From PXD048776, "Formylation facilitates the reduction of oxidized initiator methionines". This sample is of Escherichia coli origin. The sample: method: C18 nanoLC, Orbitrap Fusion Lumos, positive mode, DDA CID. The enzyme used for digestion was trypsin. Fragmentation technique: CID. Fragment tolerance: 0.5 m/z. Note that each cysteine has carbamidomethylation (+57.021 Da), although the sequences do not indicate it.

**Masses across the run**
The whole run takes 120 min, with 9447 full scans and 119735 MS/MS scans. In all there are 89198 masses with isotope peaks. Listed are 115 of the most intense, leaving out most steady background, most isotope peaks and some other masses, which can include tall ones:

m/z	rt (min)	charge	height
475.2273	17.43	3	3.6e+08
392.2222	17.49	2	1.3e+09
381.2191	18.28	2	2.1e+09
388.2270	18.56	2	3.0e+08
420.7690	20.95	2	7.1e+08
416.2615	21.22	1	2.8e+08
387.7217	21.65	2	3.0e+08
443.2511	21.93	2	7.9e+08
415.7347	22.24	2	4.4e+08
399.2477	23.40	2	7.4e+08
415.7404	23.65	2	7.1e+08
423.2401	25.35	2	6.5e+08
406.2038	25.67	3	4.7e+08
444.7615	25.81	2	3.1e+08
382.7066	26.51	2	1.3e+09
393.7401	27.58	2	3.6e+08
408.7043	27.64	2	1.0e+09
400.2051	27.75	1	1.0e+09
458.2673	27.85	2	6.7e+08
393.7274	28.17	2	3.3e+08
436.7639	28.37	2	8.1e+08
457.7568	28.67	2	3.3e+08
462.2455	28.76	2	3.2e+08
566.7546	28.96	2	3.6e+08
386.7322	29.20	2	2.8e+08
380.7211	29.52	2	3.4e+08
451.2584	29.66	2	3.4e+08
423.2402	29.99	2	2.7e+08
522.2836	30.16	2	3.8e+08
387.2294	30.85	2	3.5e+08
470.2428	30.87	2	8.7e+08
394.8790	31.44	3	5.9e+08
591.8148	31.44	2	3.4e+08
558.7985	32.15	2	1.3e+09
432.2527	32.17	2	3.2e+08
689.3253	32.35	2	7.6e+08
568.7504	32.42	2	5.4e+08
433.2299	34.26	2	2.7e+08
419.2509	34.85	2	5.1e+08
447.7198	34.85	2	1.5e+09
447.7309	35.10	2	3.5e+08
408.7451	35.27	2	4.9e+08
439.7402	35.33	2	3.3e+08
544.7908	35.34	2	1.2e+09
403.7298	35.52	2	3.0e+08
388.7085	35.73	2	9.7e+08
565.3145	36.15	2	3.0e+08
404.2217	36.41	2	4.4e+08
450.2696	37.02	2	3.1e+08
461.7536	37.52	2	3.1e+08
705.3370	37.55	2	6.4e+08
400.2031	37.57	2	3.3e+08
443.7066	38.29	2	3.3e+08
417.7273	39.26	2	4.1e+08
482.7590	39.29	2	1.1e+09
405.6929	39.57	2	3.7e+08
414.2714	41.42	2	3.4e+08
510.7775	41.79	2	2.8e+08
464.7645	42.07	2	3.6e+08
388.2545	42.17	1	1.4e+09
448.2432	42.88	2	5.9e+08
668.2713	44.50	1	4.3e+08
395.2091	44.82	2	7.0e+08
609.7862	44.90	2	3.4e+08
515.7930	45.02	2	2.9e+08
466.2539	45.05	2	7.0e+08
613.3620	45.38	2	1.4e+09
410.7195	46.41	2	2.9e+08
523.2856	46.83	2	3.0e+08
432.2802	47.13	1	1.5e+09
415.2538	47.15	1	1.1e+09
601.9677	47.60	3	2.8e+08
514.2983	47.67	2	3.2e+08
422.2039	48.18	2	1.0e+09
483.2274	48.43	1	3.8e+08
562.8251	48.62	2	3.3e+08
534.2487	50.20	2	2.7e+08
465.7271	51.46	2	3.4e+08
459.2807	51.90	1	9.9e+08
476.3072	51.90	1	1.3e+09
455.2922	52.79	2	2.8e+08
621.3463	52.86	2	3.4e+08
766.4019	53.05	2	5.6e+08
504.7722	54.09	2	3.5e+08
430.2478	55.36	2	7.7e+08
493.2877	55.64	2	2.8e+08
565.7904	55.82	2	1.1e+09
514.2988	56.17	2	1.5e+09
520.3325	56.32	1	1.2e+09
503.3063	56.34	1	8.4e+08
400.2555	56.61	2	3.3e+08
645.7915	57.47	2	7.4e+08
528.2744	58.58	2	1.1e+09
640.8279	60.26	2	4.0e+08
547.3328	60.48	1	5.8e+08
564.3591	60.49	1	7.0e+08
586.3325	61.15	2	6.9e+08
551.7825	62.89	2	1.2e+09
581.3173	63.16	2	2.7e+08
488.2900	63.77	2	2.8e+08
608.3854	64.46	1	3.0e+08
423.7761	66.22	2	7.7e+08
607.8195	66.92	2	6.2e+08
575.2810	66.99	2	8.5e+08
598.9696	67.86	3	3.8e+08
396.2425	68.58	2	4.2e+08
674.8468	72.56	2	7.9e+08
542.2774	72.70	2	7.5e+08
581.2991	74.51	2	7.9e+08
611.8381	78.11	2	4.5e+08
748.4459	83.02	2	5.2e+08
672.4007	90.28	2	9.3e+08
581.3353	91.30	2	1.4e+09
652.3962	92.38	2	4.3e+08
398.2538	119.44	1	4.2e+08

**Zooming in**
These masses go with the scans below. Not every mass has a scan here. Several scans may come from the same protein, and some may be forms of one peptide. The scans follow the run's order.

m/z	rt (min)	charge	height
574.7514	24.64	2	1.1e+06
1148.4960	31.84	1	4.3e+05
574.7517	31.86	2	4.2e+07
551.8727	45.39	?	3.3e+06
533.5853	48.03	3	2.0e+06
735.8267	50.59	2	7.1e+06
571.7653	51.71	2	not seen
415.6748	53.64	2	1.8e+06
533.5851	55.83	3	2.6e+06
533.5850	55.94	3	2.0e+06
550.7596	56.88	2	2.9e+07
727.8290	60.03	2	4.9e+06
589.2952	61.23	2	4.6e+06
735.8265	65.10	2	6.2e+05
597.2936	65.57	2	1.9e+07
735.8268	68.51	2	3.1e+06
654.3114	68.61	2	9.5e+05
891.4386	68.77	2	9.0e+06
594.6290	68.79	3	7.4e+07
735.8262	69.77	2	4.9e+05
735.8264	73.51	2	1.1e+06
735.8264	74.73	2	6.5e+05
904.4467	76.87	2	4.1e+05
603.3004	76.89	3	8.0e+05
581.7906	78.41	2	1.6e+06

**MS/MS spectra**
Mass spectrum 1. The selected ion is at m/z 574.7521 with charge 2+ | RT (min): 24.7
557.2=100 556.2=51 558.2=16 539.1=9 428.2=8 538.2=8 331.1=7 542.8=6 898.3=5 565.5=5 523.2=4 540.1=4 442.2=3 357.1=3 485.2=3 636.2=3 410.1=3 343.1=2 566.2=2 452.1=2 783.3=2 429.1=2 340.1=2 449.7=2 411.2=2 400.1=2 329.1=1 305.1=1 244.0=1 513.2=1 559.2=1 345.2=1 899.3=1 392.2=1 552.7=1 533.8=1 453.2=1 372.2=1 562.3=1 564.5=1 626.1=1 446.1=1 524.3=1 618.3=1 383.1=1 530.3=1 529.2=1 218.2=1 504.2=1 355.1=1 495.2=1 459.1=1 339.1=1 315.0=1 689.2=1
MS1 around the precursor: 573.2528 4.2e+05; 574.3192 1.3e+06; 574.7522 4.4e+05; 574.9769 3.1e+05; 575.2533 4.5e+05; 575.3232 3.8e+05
Plausible peptides: {"YADM(diox)LAM(ox)SAK": "40%"}
Identified fragments: 452.1: y4, 523.2: y5, 636.2: y6, 485.2: a4, 524.3: y5 M+1

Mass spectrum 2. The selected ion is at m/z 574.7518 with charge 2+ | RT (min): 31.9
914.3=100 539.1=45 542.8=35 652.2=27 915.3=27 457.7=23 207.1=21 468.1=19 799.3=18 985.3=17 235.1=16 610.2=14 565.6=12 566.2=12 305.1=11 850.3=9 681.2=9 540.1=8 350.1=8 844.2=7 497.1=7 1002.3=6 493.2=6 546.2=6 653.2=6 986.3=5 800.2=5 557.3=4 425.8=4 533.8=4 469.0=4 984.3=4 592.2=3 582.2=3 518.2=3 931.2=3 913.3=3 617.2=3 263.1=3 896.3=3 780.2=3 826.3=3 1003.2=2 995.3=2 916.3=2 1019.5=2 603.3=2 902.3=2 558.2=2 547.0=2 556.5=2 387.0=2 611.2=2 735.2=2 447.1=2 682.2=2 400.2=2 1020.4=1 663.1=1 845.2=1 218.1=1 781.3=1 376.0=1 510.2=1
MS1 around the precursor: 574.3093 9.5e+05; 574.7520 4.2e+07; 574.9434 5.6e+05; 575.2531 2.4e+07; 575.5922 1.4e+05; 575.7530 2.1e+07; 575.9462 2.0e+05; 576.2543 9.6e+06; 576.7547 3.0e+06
Plausible peptides: {"YADM(ox)LAM(diox)SAK": "90%"}
Identified fragments: 305.1: y3, 468.1: y4, 539.1: y5, 652.2: y6, 799.3: y7, 914.3: y8, 457.7: y8^2, 985.3: y9, 493.2: y9^2, 235.1: b2, 350.1: b3, 497.1: b4, 610.2: b5, 681.2: b6, 844.2: b7, 931.2: b8, 1002.3: b9, 896.3: y8-H2O, 592.2: b5-H2O, 663.1: b6-H2O, 826.3: b7-H2O, 913.3: b8-H2O, 984.3: b9-H2O, 207.1: a2, 582.2: a5, 565.6: parent-H2O^2, 540.1: y5 M+1, 611.2: b5 M+1, 682.2: b6 M+1, 800.2: y7 M+1, 845.2: b7 M+1, 915.3: y8 M+1, 986.3: y9 M+1, 1003.2: b9 M+1

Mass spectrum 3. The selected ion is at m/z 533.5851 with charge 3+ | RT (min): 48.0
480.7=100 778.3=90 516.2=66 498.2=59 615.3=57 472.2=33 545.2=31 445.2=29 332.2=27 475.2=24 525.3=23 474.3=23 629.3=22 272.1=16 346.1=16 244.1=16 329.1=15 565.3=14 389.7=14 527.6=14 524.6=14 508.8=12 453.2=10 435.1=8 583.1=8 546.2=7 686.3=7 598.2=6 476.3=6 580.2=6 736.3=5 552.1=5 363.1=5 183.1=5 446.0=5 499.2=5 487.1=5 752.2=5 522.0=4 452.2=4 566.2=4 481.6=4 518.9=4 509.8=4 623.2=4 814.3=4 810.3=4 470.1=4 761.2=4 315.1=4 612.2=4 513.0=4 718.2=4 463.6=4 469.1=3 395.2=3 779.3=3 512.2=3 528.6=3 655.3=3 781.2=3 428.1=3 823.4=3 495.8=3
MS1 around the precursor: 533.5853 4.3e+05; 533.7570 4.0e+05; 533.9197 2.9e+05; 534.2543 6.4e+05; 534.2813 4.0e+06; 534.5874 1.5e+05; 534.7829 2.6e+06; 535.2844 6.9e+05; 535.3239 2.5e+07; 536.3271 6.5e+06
Plausible peptides: {"KDAMVPM(ox)GGLLCM(diox)K": "35%"}
Identified fragments: 470.1: y3, 583.1: y4, 810.3: y7, 244.1: b2, 315.1: b3, 545.2: b5, 395.2: b7^2, 508.8: b10^2, 565.3: b11^2, 453.2: y3-NH3, 428.1: b4-H2O, 546.2: b5 M+1

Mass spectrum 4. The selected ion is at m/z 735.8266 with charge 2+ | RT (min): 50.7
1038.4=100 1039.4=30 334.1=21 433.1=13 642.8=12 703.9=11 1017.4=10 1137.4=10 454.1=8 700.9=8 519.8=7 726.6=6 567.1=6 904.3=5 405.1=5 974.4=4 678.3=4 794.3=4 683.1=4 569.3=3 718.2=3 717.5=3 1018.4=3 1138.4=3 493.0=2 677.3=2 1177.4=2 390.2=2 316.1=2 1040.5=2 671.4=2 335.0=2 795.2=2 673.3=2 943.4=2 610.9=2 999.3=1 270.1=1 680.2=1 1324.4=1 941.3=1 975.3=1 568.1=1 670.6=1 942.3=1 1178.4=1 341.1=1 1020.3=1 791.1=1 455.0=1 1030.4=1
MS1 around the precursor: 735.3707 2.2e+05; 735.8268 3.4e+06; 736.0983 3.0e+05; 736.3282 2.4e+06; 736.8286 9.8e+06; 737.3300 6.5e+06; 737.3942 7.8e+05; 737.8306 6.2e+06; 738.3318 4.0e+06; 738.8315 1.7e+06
Plausible peptides: {"DAM(diox)VPMGGLLCM(ox)K": "60%", "DAMVPM(diox)GGLLCM(ox)K": "30%"}
Identified fragments, taking the likeliest candidate: 454.1: y3, 567.1: y4, 680.2: y5, 794.3: y7, 642.8: y11^2, 678.3: y12^2, 677.3: b6, 904.3: b9, 1017.4: b10, 1177.4: b11, 1324.4: b12, 455.0: y3 M+1, 568.1: y4 M+1, 795.2: y7 M+1, 1018.4: b10 M+1, 1178.4: b11 M+1

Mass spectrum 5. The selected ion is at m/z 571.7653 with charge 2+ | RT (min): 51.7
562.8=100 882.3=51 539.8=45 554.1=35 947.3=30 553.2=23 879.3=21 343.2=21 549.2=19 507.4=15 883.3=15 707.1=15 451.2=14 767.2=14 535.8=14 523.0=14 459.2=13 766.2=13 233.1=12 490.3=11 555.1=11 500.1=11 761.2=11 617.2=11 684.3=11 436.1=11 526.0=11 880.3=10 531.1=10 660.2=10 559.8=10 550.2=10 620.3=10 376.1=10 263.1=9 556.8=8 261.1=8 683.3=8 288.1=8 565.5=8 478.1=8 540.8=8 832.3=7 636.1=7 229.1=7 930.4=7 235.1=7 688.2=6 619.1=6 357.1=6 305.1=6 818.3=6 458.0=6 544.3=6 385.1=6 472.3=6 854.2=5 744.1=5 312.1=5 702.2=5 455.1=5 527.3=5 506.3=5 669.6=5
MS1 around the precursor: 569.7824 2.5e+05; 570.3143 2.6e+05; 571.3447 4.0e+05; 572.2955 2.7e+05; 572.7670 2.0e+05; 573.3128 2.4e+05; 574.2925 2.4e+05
Plausible peptides: {"(+26)-YADM(ox)LAMSAK": "75%"}
Identified fragments: 305.1: y3, 436.1: y4, 620.3: y6, 767.2: y7, 882.3: y8, 261.1: b2, 376.1: b3, 523.0: b4, 636.1: b5, 707.1: b6, 619.1: b5-NH3, 562.8: parent-H2O^2, 883.3: y8 M+1

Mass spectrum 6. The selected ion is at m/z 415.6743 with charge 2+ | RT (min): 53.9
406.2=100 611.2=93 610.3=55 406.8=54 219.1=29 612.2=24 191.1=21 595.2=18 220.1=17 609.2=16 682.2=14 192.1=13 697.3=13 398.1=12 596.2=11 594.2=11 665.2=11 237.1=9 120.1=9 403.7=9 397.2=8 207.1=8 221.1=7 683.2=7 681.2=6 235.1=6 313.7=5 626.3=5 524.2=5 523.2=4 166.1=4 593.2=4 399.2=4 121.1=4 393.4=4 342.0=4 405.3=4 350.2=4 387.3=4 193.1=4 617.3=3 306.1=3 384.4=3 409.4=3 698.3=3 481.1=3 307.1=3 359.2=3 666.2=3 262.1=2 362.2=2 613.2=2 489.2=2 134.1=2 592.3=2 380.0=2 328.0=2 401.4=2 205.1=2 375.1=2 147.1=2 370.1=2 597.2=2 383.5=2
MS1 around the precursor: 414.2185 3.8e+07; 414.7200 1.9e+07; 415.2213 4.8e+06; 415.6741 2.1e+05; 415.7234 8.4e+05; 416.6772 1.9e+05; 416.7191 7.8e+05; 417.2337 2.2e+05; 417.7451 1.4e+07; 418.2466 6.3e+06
Plausible peptides: {"YADMLAM(ox)": "40%", "YADM(ox)LAM": "25%"}
Identified fragments, taking the likeliest candidate: 166.1: y1, 237.1: y2, 235.1: b2, 594.2: b5, 665.2: b6, 219.1: y2-H2O, 207.1: a2, 406.8: parent-H2O^2, 666.2: b6 M+1

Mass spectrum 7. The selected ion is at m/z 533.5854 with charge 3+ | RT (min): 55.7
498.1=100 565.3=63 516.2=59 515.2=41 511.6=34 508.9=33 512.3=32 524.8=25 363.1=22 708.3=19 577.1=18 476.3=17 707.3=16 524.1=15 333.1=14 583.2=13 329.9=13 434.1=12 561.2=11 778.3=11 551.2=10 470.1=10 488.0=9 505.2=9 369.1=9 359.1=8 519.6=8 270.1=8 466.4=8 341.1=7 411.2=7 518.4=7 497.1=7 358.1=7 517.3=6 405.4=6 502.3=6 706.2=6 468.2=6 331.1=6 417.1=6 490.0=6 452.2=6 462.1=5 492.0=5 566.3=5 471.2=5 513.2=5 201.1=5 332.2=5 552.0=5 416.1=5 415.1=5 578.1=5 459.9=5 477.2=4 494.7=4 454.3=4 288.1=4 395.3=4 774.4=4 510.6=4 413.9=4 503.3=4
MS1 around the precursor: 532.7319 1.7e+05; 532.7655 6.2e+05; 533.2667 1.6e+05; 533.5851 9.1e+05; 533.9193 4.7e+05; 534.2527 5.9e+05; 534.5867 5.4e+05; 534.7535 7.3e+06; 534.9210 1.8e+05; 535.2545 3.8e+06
Plausible peptides: no confident match

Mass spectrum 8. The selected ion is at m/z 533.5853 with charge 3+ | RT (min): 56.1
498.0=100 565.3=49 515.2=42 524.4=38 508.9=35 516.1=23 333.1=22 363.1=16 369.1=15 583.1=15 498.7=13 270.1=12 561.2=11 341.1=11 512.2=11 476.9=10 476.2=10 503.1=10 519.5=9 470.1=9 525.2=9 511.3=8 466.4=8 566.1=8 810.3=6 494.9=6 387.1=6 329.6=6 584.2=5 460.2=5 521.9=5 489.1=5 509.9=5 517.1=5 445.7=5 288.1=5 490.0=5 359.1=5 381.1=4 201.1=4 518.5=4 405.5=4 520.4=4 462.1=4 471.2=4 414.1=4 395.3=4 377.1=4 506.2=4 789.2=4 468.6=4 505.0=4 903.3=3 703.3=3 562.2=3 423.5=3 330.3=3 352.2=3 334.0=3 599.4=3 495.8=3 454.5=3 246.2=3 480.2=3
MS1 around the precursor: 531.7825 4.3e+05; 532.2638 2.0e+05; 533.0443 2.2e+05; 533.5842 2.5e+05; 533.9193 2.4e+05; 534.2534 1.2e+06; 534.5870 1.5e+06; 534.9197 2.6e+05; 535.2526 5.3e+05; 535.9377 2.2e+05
Plausible peptides: {"KDAM(ox)VPMGGLLCM(diox)K": "70%"}
Identified fragments: 470.1: y3, 583.1: y4, 810.3: y7, 519.5: y9^2, 462.1: b4, 561.2: b5, 789.2: b7, 395.3: b7^2, 903.3: b9, 508.9: b10^2, 565.3: b11^2, 562.2: b5 M+1, 584.2: y4 M+1

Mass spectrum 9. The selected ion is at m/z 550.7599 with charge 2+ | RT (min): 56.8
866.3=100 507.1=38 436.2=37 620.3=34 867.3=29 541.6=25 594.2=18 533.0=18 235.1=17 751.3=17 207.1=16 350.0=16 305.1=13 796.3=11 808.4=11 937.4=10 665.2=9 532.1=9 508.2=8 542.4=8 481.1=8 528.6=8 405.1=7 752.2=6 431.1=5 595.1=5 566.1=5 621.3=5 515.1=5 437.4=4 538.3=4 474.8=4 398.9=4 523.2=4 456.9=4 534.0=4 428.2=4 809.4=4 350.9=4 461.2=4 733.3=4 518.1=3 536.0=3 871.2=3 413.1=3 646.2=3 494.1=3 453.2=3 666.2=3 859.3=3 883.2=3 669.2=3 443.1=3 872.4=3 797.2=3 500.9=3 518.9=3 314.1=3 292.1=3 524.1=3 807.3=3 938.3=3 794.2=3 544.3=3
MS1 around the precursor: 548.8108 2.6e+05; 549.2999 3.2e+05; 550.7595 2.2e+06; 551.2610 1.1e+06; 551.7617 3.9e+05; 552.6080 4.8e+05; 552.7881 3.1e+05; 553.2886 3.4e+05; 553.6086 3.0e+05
Relative to scan 2, the neutral mass is about 47.98 Da lighter. The peaks in common include that scan's b2, b3 and y3. Shifted by that mass: scan 2's b7 to 796.3, b8 to 883.2, y7 to 751.3, y8 to 866.3, y9 to 937.4.
Plausible peptides: {"YADMLAMSAK": "99%"}
Identified fragments: 305.1: y3, 436.2: y4, 507.1: y5, 620.3: y6, 751.3: y7, 866.3: y8, 937.4: y9, 235.1: b2, 350.0: b3, 481.1: b4, 594.2: b5, 665.2: b6, 796.3: b7, 883.2: b8, 733.3: y7-H2O, 207.1: a2, 453.2: a4, 541.6: parent-H2O^2, 350.9: b3 M+1, 437.4: y4 M+1, 508.2: y5 M+1, 595.1: b5 M+1, 621.3: y6 M+1, 666.2: b6 M+1, 752.2: y7 M+1, 797.2: b7 M+1, 867.3: y8 M+1, 938.3: y9 M+1

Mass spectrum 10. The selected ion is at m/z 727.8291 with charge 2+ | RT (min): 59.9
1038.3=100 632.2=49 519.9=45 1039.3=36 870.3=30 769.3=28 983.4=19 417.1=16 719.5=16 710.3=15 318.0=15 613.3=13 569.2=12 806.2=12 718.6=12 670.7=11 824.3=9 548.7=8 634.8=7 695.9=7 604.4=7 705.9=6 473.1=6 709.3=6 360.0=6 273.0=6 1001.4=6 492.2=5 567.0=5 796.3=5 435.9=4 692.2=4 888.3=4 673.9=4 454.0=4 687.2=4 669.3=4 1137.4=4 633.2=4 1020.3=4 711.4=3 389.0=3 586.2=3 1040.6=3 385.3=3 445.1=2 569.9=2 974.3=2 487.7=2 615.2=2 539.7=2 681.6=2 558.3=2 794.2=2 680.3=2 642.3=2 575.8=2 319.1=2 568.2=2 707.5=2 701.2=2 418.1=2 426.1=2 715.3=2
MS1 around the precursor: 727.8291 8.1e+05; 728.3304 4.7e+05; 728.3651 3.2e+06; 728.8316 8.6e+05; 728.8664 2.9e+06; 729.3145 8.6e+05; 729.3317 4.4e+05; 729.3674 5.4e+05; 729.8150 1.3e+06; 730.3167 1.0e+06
Plausible peptides: {"DAMVPM(ox)GGLLCM(ox)K": "99%"}
Identified fragments: 454.0: y3, 567.0: y4, 680.3: y5, 794.2: y7, 1038.3: y9, 519.9: y9^2, 1137.4: y10, 569.2: y10^2, 634.8: y11^2, 670.7: y12^2, 318.0: b3, 417.1: b4, 888.3: b9, 1001.4: b10, 870.3: b9-H2O, 983.4: b10-H2O, 718.6: parent-H2O^2, 418.1: b4 M+1, 568.2: y4 M+1, 1039.3: y9 M+1

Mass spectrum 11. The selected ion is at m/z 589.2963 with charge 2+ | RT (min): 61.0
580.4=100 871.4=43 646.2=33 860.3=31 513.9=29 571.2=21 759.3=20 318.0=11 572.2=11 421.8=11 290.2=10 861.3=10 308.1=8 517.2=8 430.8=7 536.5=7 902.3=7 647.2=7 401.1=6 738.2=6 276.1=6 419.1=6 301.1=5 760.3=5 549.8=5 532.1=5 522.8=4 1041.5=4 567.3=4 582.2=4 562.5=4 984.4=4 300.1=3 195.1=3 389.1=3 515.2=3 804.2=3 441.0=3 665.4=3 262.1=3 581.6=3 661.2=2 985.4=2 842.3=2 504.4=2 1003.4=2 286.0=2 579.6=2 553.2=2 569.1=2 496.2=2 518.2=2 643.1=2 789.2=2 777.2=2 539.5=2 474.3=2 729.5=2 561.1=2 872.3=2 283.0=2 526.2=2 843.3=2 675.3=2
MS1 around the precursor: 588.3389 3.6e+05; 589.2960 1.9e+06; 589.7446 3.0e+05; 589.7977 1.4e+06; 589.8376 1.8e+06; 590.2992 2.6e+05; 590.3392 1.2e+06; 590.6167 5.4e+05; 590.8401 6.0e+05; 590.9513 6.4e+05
Plausible peptides: {"DW(ox)TIEQITR": "75%"}
Identified fragments: 276.1: y2, 389.1: y3, 517.2: y4, 646.2: y5, 759.3: y6, 860.3: y7, 430.8: y7^2, 318.0: b2, 419.1: b3, 532.1: b4, 661.2: b5, 789.2: b6, 902.3: b7, 1003.4: b8, 842.3: y7-H2O, 421.8: y7-H2O^2, 300.1: b2-H2O, 401.1: b3-H2O, 290.2: a2, 580.4: parent-H2O^2, 518.2: y4 M+1, 647.2: y5 M+1, 760.3: y6 M+1, 861.3: y7 M+1

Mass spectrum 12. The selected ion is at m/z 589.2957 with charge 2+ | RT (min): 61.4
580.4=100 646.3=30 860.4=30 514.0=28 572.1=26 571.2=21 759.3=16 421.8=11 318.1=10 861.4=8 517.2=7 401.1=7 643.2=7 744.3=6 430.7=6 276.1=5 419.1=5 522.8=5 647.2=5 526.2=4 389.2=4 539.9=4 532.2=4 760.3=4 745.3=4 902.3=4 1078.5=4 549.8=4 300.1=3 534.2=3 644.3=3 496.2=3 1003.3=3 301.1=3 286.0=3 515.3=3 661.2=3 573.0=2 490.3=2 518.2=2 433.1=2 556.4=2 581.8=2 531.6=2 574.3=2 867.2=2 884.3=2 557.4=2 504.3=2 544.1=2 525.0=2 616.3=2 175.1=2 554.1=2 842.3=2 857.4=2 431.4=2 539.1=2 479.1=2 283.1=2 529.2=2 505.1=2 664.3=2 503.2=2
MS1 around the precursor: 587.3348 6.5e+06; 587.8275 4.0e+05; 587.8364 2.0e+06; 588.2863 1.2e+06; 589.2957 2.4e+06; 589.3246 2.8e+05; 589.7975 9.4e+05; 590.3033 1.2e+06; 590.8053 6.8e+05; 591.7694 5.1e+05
Plausible peptides: {"DW(ox)TIEQITR": "90%"}
Identified fragments: 175.1: y1, 276.1: y2, 389.2: y3, 517.2: y4, 646.3: y5, 759.3: y6, 860.4: y7, 430.7: y7^2, 318.1: b2, 419.1: b3, 532.2: b4, 661.2: b5, 902.3: b7, 1003.3: b8, 421.8: y7-H2O^2, 300.1: b2-H2O, 401.1: b3-H2O, 643.2: b5-H2O, 580.4: parent-H2O^2, 518.2: y4 M+1, 644.3: b5-H2O M+1, 647.2: y5 M+1, 760.3: y6 M+1, 861.4: y7 M+1

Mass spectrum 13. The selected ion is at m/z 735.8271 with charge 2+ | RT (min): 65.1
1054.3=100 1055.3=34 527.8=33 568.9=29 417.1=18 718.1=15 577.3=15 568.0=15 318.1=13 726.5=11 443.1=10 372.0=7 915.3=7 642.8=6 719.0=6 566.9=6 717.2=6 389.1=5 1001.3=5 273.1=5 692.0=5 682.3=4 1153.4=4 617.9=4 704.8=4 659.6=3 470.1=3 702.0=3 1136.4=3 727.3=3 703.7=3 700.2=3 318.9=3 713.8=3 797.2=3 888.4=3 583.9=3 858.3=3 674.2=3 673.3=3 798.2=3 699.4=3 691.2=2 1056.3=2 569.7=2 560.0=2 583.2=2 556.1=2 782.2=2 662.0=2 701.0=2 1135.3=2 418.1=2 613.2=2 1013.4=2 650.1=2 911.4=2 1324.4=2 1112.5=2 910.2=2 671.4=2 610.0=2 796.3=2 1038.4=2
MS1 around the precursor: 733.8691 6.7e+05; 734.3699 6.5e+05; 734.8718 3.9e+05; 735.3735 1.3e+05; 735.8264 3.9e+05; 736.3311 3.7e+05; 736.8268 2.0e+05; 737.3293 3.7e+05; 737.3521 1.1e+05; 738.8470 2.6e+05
Relative to scan 10, the neutral mass is about 16.00 Da heavier. Shared peaks include scan 10's b3, b4, b9 and b10. Moved by the same mass, divided by the ion's charge: that scan's y3 to 470.1, y4 to 583.2, y9 to 1054.3, y9^2 to 527.8, y10 to 1153.4.
Plausible peptides: {"DAMVPM(ox)GGLLCM(diox)K": "85%"}
Identified fragments: 470.1: y3, 583.2: y4, 1054.3: y9, 527.8: y9^2, 1153.4: y10, 577.3: y10^2, 642.8: y11^2, 318.1: b3, 417.1: b4, 718.1: b7, 888.4: b9, 1001.3: b10, 1324.4: b12, 1136.4: y10-NH3, 700.2: b7-H2O, 389.1: a4, 726.5: parent-H2O^2, 418.1: b4 M+1, 719.0: b7 M+1, 1055.3: y9 M+1

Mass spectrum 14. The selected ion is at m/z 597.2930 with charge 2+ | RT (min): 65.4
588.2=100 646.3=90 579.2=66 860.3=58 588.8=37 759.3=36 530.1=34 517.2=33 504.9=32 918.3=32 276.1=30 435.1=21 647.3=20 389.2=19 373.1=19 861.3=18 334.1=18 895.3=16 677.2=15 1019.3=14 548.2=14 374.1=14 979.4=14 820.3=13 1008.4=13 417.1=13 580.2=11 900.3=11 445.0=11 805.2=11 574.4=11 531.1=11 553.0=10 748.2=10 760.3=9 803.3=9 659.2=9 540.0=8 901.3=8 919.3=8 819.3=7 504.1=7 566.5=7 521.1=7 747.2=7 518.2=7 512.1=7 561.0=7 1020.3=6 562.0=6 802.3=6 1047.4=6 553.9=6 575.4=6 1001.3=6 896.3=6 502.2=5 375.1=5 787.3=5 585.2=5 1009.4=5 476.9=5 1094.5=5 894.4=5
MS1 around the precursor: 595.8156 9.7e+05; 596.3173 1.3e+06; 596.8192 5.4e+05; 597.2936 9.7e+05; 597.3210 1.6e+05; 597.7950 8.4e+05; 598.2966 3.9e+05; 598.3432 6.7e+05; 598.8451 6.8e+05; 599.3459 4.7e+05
Relative to scan 12, this peptide measures about 15.99 Da heavier. Recurring here: scan 12's y2, y3, y4, y5, y6 and y7. Shifted by that mass: scan 12's b2 to 334.1, b3 to 435.1, b4 to 548.2, b5 to 677.2, b7 to 918.3.
Plausible peptides: {"DW(diox)TIEQITR": "90%"}
Identified fragments: 276.1: y2, 389.2: y3, 517.2: y4, 646.3: y5, 759.3: y6, 860.3: y7, 540.0: y8^2, 334.1: b2, 435.1: b3, 548.2: b4, 677.2: b5, 805.2: b6, 918.3: b7, 1019.3: b8, 417.1: b3-H2O, 530.1: b4-H2O, 659.2: b5-H2O, 787.3: b6-H2O, 900.3: b7-H2O, 1001.3: b8-H2O, 588.2: parent-H2O^2, 518.2: y4 M+1, 531.1: b4-H2O M+1, 647.3: y5 M+1, 760.3: y6 M+1, 861.3: y7 M+1, 919.3: b7 M+1, 1020.3: b8 M+1

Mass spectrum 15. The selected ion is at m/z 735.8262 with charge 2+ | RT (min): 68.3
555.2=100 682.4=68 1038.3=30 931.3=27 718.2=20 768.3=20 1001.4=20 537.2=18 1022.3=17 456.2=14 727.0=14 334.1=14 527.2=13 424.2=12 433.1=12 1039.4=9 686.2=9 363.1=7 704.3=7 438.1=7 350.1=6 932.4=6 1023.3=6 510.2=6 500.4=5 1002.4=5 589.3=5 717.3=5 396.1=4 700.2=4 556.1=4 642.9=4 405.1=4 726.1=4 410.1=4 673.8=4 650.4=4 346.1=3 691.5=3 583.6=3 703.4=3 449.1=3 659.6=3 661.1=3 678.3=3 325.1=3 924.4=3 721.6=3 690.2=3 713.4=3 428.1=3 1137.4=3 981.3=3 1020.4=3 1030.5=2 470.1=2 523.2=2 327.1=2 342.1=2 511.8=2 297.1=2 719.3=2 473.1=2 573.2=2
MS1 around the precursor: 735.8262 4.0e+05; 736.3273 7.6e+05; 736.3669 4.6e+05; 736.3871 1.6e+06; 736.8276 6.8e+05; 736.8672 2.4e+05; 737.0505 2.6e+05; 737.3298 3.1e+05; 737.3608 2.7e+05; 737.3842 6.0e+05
The same precursor as scan 13, but 3 min later. A modification may sit on another residue here, which would move the fragments between the two sites. Shared peaks include that scan's b7, b10 and y3.
Plausible peptides: {"DAM(ox)VPMGGLLCM(diox)K": "80%", "DAM(ox)VPM(diox)GGLLCMK": "5%"}
Identified fragments, taking the likeliest candidate: 470.1: y3, 1038.3: y9, 1137.4: y10, 334.1: b3, 433.1: b4, 661.1: b6, 718.2: b7, 1001.4: b10, 924.4: y8-NH3, 700.2: b7-H2O, 405.1: a4, 727.0: parent-H2O^2, 719.3: b7 M+1, 1002.4: b10 M+1, 1039.4: y9 M+1

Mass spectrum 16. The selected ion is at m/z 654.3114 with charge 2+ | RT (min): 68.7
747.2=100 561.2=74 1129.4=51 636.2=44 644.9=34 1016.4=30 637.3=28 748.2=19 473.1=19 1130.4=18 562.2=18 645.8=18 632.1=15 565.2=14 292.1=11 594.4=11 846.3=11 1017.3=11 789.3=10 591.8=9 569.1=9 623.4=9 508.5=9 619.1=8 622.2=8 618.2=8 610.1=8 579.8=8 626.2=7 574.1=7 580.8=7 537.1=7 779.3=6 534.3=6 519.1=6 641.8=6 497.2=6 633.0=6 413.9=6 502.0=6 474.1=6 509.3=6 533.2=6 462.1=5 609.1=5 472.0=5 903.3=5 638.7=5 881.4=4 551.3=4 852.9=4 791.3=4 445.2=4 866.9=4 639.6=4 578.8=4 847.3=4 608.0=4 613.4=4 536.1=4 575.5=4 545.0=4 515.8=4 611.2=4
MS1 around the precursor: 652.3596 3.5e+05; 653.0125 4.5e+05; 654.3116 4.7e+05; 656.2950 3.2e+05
Plausible peptides: {"KDAM(ox)VPMGGLLC": "99%"}
Identified fragments: 292.1: y2, 519.1: y5, 747.2: y7, 561.2: b5, 789.3: b7, 903.3: b9, 1016.4: b10, 1129.4: b11, 565.2: b11^2, 533.2: a5, 846.3: y8 or b8, 644.9: parent-H2O^2, 562.2: b5 M+1, 748.2: y7 M+1, 1017.3: b10 M+1, 1130.4: b11 M+1

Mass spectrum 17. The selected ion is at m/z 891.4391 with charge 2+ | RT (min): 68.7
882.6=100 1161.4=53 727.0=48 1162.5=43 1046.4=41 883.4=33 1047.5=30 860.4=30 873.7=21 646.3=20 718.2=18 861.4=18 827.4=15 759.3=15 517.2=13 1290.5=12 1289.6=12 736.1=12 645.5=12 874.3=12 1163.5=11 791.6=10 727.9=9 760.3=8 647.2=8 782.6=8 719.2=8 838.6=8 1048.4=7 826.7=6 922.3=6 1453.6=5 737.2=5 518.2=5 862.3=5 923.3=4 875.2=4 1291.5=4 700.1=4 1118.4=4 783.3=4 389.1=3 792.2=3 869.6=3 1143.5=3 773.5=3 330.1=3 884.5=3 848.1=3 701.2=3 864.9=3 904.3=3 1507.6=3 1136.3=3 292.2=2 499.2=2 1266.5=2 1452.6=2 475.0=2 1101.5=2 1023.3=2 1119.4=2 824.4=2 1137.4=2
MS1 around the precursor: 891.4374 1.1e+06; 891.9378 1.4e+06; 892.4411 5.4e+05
Compared with scan 14, this peptide measures about 588.29 Da heavier. Recurring here: that scan's y3, y4, y5, y6 and y7. Shifted by that mass: that scan's b2 to 922.3 (b7 here), b3 to 1023.3 (b8 here), b4 to 1136.3 (b9 here).
Plausible peptides: {"EAEYKDWTIEQITR": "99%"}
Identified fragments: 389.1: y3, 517.2: y4, 646.3: y5, 759.3: y6, 860.4: y7, 1046.4: y8, 1161.4: y9, 1289.6: y10, 645.5: y10^2, 1452.6: y11, 727.0: y11^2, 791.6: y12^2, 330.1: b3, 736.1: b6, 922.3: b7, 1023.3: b8, 1136.3: b9, 499.2: y4-H2O, 1143.5: y9-H2O, 475.0: b4-H2O, 718.2: b6-H2O, 904.3: b7-H2O, 1118.4: b9-H2O, 882.6: parent-H2O^2, 518.2: y4 M+1, 647.2: y5 M+1, 737.2: b6 M+1, 760.3: y6 M+1, 861.4: y7 M+1, 1047.5: y8 M+1, 1137.4: b9 M+1, 1162.5: y9 M+1, 1290.5: y10 M+1

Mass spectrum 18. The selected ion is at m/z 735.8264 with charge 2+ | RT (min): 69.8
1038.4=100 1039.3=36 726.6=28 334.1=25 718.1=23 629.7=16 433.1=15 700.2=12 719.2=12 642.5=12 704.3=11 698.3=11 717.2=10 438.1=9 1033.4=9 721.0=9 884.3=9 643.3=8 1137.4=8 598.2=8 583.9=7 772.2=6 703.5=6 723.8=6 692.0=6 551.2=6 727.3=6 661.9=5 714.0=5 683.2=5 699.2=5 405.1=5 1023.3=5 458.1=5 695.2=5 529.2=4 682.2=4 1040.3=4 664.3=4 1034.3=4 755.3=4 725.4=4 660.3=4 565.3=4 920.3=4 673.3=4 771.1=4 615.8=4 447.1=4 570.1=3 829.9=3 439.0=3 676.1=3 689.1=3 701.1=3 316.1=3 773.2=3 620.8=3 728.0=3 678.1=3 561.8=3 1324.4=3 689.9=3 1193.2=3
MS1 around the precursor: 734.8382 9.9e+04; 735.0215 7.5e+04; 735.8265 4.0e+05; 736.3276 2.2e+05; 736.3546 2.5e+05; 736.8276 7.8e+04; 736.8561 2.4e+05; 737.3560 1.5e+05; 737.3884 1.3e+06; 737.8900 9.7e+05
Against scan 10, this peptide measures about 15.99 Da heavier. Shared peaks include scan 10's y9 and y10. Shifted by that mass: scan 10's b3 to 334.1, b4 to 433.1.
Plausible peptides: {"DAM(ox)VPM(diox)GGLLCMK": "85%"}
Identified fragments: 438.1: y3, 551.2: y4, 664.3: y5, 1038.4: y9, 1137.4: y10, 334.1: b3, 433.1: b4, 920.3: b9, 1033.4: b10, 1324.4: b12, 704.3: y6-NH3, 316.1: b3-H2O, 405.1: a4, 726.6: parent-H2O^2, 439.0: y3 M+1, 1034.3: b10 M+1, 1039.3: y9 M+1

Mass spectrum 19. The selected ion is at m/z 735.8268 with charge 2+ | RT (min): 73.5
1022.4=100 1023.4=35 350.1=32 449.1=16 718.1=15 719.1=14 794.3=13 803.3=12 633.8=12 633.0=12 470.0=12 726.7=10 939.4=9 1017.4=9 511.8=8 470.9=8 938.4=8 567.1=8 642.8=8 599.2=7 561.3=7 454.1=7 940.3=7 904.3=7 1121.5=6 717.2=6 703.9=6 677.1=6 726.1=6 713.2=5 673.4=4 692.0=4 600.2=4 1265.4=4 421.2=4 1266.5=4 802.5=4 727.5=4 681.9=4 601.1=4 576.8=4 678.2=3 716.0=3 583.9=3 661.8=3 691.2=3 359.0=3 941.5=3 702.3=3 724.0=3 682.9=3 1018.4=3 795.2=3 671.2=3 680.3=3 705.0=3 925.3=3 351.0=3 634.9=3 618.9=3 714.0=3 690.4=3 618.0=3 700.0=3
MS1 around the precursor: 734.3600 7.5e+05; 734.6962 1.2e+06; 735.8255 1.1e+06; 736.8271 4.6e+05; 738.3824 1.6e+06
Relative to scan 10, the neutral mass is about 16.00 Da heavier. Shared peaks include that scan's y3, y4, y5 and y7. Shifted by that mass: scan 10's b9 to 904.3, b10 to 1017.4.
Plausible peptides: {"DAM(diox)VPMGGLLCM(ox)K": "90%"}
Identified fragments: 454.1: y3, 567.1: y4, 680.3: y5, 794.3: y7, 925.3: y8, 1022.4: y9, 511.8: y9^2, 1121.5: y10, 350.1: b3, 449.1: b4, 677.1: b6, 904.3: b9, 1017.4: b10, 421.2: a4, 726.7: parent-H2O^2, 351.0: b3 M+1, 795.2: y7 M+1, 1018.4: b10 M+1, 1023.4: y9 M+1

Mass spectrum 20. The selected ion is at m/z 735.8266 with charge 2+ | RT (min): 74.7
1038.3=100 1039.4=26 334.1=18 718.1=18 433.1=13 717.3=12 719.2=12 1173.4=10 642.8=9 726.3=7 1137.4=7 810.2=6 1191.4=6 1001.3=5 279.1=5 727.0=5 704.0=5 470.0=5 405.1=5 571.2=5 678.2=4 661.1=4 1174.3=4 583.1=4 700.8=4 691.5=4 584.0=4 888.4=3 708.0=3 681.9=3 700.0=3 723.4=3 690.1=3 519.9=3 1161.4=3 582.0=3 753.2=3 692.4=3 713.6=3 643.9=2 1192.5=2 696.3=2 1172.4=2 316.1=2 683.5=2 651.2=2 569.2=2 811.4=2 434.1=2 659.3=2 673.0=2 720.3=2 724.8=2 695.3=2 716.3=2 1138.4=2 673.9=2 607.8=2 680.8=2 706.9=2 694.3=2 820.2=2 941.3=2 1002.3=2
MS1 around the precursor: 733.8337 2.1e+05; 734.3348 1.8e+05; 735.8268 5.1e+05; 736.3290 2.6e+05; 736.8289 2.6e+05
The same precursor as scan 18, but 5 min later. A modification may sit on another residue here, which would move the fragments between the two sites. Recurring here: scan 18's b3, b4, y9 and y10.
Plausible peptides: {"DAM(ox)VPMGGLLCM(diox)K": "90%"}
Identified fragments: 470.0: y3, 583.1: y4, 696.3: y5, 753.2: y6, 810.2: y7, 941.3: y8, 1038.3: y9, 1137.4: y10, 569.2: y10^2, 642.8: y11^2, 334.1: b3, 433.1: b4, 661.1: b6, 718.1: b7, 888.4: b9, 1001.3: b10, 1161.4: b11, 316.1: b3-H2O, 405.1: a4, 434.1: b4 M+1, 811.4: y7 M+1, 1002.3: b10 M+1, 1039.4: y9 M+1, 1138.4: y10 M+1

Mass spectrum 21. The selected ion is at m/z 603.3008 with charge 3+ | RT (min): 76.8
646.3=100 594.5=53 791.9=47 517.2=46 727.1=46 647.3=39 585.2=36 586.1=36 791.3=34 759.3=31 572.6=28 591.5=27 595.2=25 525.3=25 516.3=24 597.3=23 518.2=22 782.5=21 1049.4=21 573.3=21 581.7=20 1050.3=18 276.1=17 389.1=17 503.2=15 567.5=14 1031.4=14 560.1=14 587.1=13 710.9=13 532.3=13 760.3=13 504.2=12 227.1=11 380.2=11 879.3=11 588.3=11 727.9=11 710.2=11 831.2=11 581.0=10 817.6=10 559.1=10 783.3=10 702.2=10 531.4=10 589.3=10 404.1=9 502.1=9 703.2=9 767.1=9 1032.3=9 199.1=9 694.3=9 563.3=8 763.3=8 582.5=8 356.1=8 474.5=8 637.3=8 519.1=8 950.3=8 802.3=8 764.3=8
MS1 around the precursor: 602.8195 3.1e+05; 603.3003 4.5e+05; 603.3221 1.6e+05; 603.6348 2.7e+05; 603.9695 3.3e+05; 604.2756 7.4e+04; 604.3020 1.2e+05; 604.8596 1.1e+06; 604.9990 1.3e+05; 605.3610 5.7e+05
Relative to scan 17, the neutral mass is about 26.02 Da heavier. The peaks in common include that scan's y3, y4, y5, y6, y11^2 and y12^2. Shifted by that mass: that scan's b3 to 356.1, b8 to 1049.4.
Plausible peptides: {"(+26)-EAEYKDWTIEQITR": "80%"}
Identified fragments: 276.1: y2, 389.1: y3, 517.2: y4, 646.3: y5, 759.3: y6, 380.2: y6^2, 727.1: y11^2, 791.3: y12^2, 227.1: b2, 356.1: b3, 519.1: b4, 474.5: b7^2, 1049.4: b8, 525.3: b8^2, 710.2: b11^2, 767.1: b12^2, 817.6: b13^2, 1031.4: b8-H2O, 516.3: b8-H2O^2, 637.3: b10-H2O^2, 199.1: a2, 581.7: b9^2 or y9^2, 597.3: parent-H2O^3, 760.3: y6 M+1, 1032.3: b8-H2O M+1

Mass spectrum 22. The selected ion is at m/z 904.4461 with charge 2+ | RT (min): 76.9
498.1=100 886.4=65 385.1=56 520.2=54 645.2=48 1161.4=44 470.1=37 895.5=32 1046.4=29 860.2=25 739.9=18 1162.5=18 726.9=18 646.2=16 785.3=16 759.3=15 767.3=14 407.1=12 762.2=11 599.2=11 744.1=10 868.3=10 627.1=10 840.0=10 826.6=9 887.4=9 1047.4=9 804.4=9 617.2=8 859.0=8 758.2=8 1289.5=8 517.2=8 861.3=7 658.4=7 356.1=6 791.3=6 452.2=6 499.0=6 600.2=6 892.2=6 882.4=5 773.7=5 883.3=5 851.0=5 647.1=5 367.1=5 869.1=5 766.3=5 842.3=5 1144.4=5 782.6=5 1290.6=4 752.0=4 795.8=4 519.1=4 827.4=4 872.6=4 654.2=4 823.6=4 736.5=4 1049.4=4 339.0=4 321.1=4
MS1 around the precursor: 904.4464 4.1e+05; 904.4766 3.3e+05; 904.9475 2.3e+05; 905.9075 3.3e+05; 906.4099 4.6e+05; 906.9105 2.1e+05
Compared with scan 17, this peptide measures about 26.01 Da heavier. Shared peaks include scan 17's y5, y6, y8, y9, y10, y10^2, y11^2 and y12^2. Moved by the same mass: scan 17's b3 to 356.1, b6 to 762.2, b8 to 1049.4.
Plausible peptides: {"(+26)-EAEYKDWTIEQITR": "70%"}
Identified fragments: 517.2: y4, 646.2: y5, 759.3: y6, 1046.4: y8, 1161.4: y9, 1289.5: y10, 645.2: y10^2, 726.9: y11^2, 791.3: y12^2, 826.6: y13^2, 356.1: b3, 519.1: b4, 647.1: b5, 762.2: b6, 1049.4: b8, 842.3: y7-H2O, 339.0: b3-NH3, 744.1: b6-H2O, 895.5: parent-H2O^2, 1047.4: y8 M+1, 1290.6: y10 M+1

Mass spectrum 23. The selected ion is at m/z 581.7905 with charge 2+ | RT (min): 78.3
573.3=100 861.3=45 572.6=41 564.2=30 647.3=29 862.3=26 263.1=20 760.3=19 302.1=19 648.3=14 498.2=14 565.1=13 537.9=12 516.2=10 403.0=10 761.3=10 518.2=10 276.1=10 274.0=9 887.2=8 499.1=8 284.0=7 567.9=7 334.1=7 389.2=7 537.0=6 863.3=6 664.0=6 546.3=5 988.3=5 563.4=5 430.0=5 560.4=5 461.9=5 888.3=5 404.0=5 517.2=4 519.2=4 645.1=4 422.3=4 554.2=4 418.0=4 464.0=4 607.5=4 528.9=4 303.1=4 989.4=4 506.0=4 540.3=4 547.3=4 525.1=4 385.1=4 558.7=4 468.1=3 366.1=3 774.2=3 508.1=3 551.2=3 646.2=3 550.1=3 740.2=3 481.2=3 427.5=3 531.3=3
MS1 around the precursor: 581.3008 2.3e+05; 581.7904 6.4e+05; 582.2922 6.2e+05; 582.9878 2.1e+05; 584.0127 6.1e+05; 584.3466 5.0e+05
Against scan 12, the neutral mass is about 15.01 Da lighter. Recurring here: that scan's y2 and y3. Shifted by that mass: scan 12's b7 to 887.2, b8 to 988.3.
Plausible peptides: {"DWTIEQ(deam)ITR": "98%"}
Identified fragments: 276.1: y2, 389.2: y3, 518.2: y4, 647.3: y5, 760.3: y6, 861.3: y7, 302.1: b2, 403.0: b3, 516.2: b4, 774.2: b6, 887.2: b7, 988.3: b8, 284.0: b2-H2O, 385.1: b3-H2O, 498.2: b4-H2O, 274.0: a2, 572.6: parent-H2O^2, 517.2: b4 M+1, 519.2: y4 M+1, 648.3: y5 M+1, 761.3: y6 M+1, 862.3: y7 M+1, 888.3: b7 M+1, 989.4: b8 M+1

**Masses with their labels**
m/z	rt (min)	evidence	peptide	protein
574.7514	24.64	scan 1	YADM(diox)LAM(ox)SAK (only a guess)	tnaA, if the peptide is right
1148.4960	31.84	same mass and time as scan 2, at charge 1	YADM(ox)LAM(diox)SAK	tnaA
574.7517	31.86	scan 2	YADM(ox)LAM(diox)SAK	tnaA
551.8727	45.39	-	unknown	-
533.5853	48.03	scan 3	KDAMVPM(ox)GGLLCM(diox)K (only a guess)	tnaA, if the peptide is right
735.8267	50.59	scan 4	DAM(diox)VPMGGLLCM(ox)K (site uncertain)	tnaA
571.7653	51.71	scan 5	(+26)-YADM(ox)LAMSAK (uncertain)	tnaA, if the peptide is right
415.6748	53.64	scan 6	YADMLAM(ox) (only a guess)	tnaA, if the peptide is right
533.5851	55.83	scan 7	unknown	-
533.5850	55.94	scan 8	KDAM(ox)VPMGGLLCM(diox)K (uncertain)	tnaA, if the peptide is right
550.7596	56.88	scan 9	YADMLAMSAK	tnaA
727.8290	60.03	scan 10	DAMVPM(ox)GGLLCM(ox)K	tnaA
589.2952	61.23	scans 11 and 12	DW(ox)TIEQITR	tnaA
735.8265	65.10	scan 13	DAMVPM(ox)GGLLCM(diox)K	tnaA
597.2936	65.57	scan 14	DW(diox)TIEQITR	tnaA
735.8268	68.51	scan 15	DAM(ox)VPMGGLLCM(diox)K (site uncertain)	tnaA
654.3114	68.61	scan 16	KDAM(ox)VPMGGLLC	tnaA
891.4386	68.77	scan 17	EAEYKDWTIEQITR	tnaA
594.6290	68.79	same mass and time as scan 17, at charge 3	EAEYKDWTIEQITR	tnaA
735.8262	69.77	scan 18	DAM(ox)VPM(diox)GGLLCMK	tnaA
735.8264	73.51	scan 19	DAM(diox)VPMGGLLCM(ox)K	tnaA
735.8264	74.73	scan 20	DAM(ox)VPMGGLLCM(diox)K	tnaA
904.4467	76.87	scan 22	(+26)-EAEYKDWTIEQITR (uncertain)	tnaA, if the peptide is right
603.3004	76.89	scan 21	(+26)-EAEYKDWTIEQITR (uncertain)	tnaA, if the peptide is right
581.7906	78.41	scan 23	DWTIEQ(deam)ITR	tnaA

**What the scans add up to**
- Scans 2, 4, 9, 10, 12, 13, 14, 15, 16, 17, 18, 19, 20 and 23: 5 peptides of Tryptophanase (tnaA, P0A853). These scans cover residues 242-255 and 260-283 of its 471 residues. Scans 1, 3, 5, 6, 8, 11, 21 and 22 may belong here too.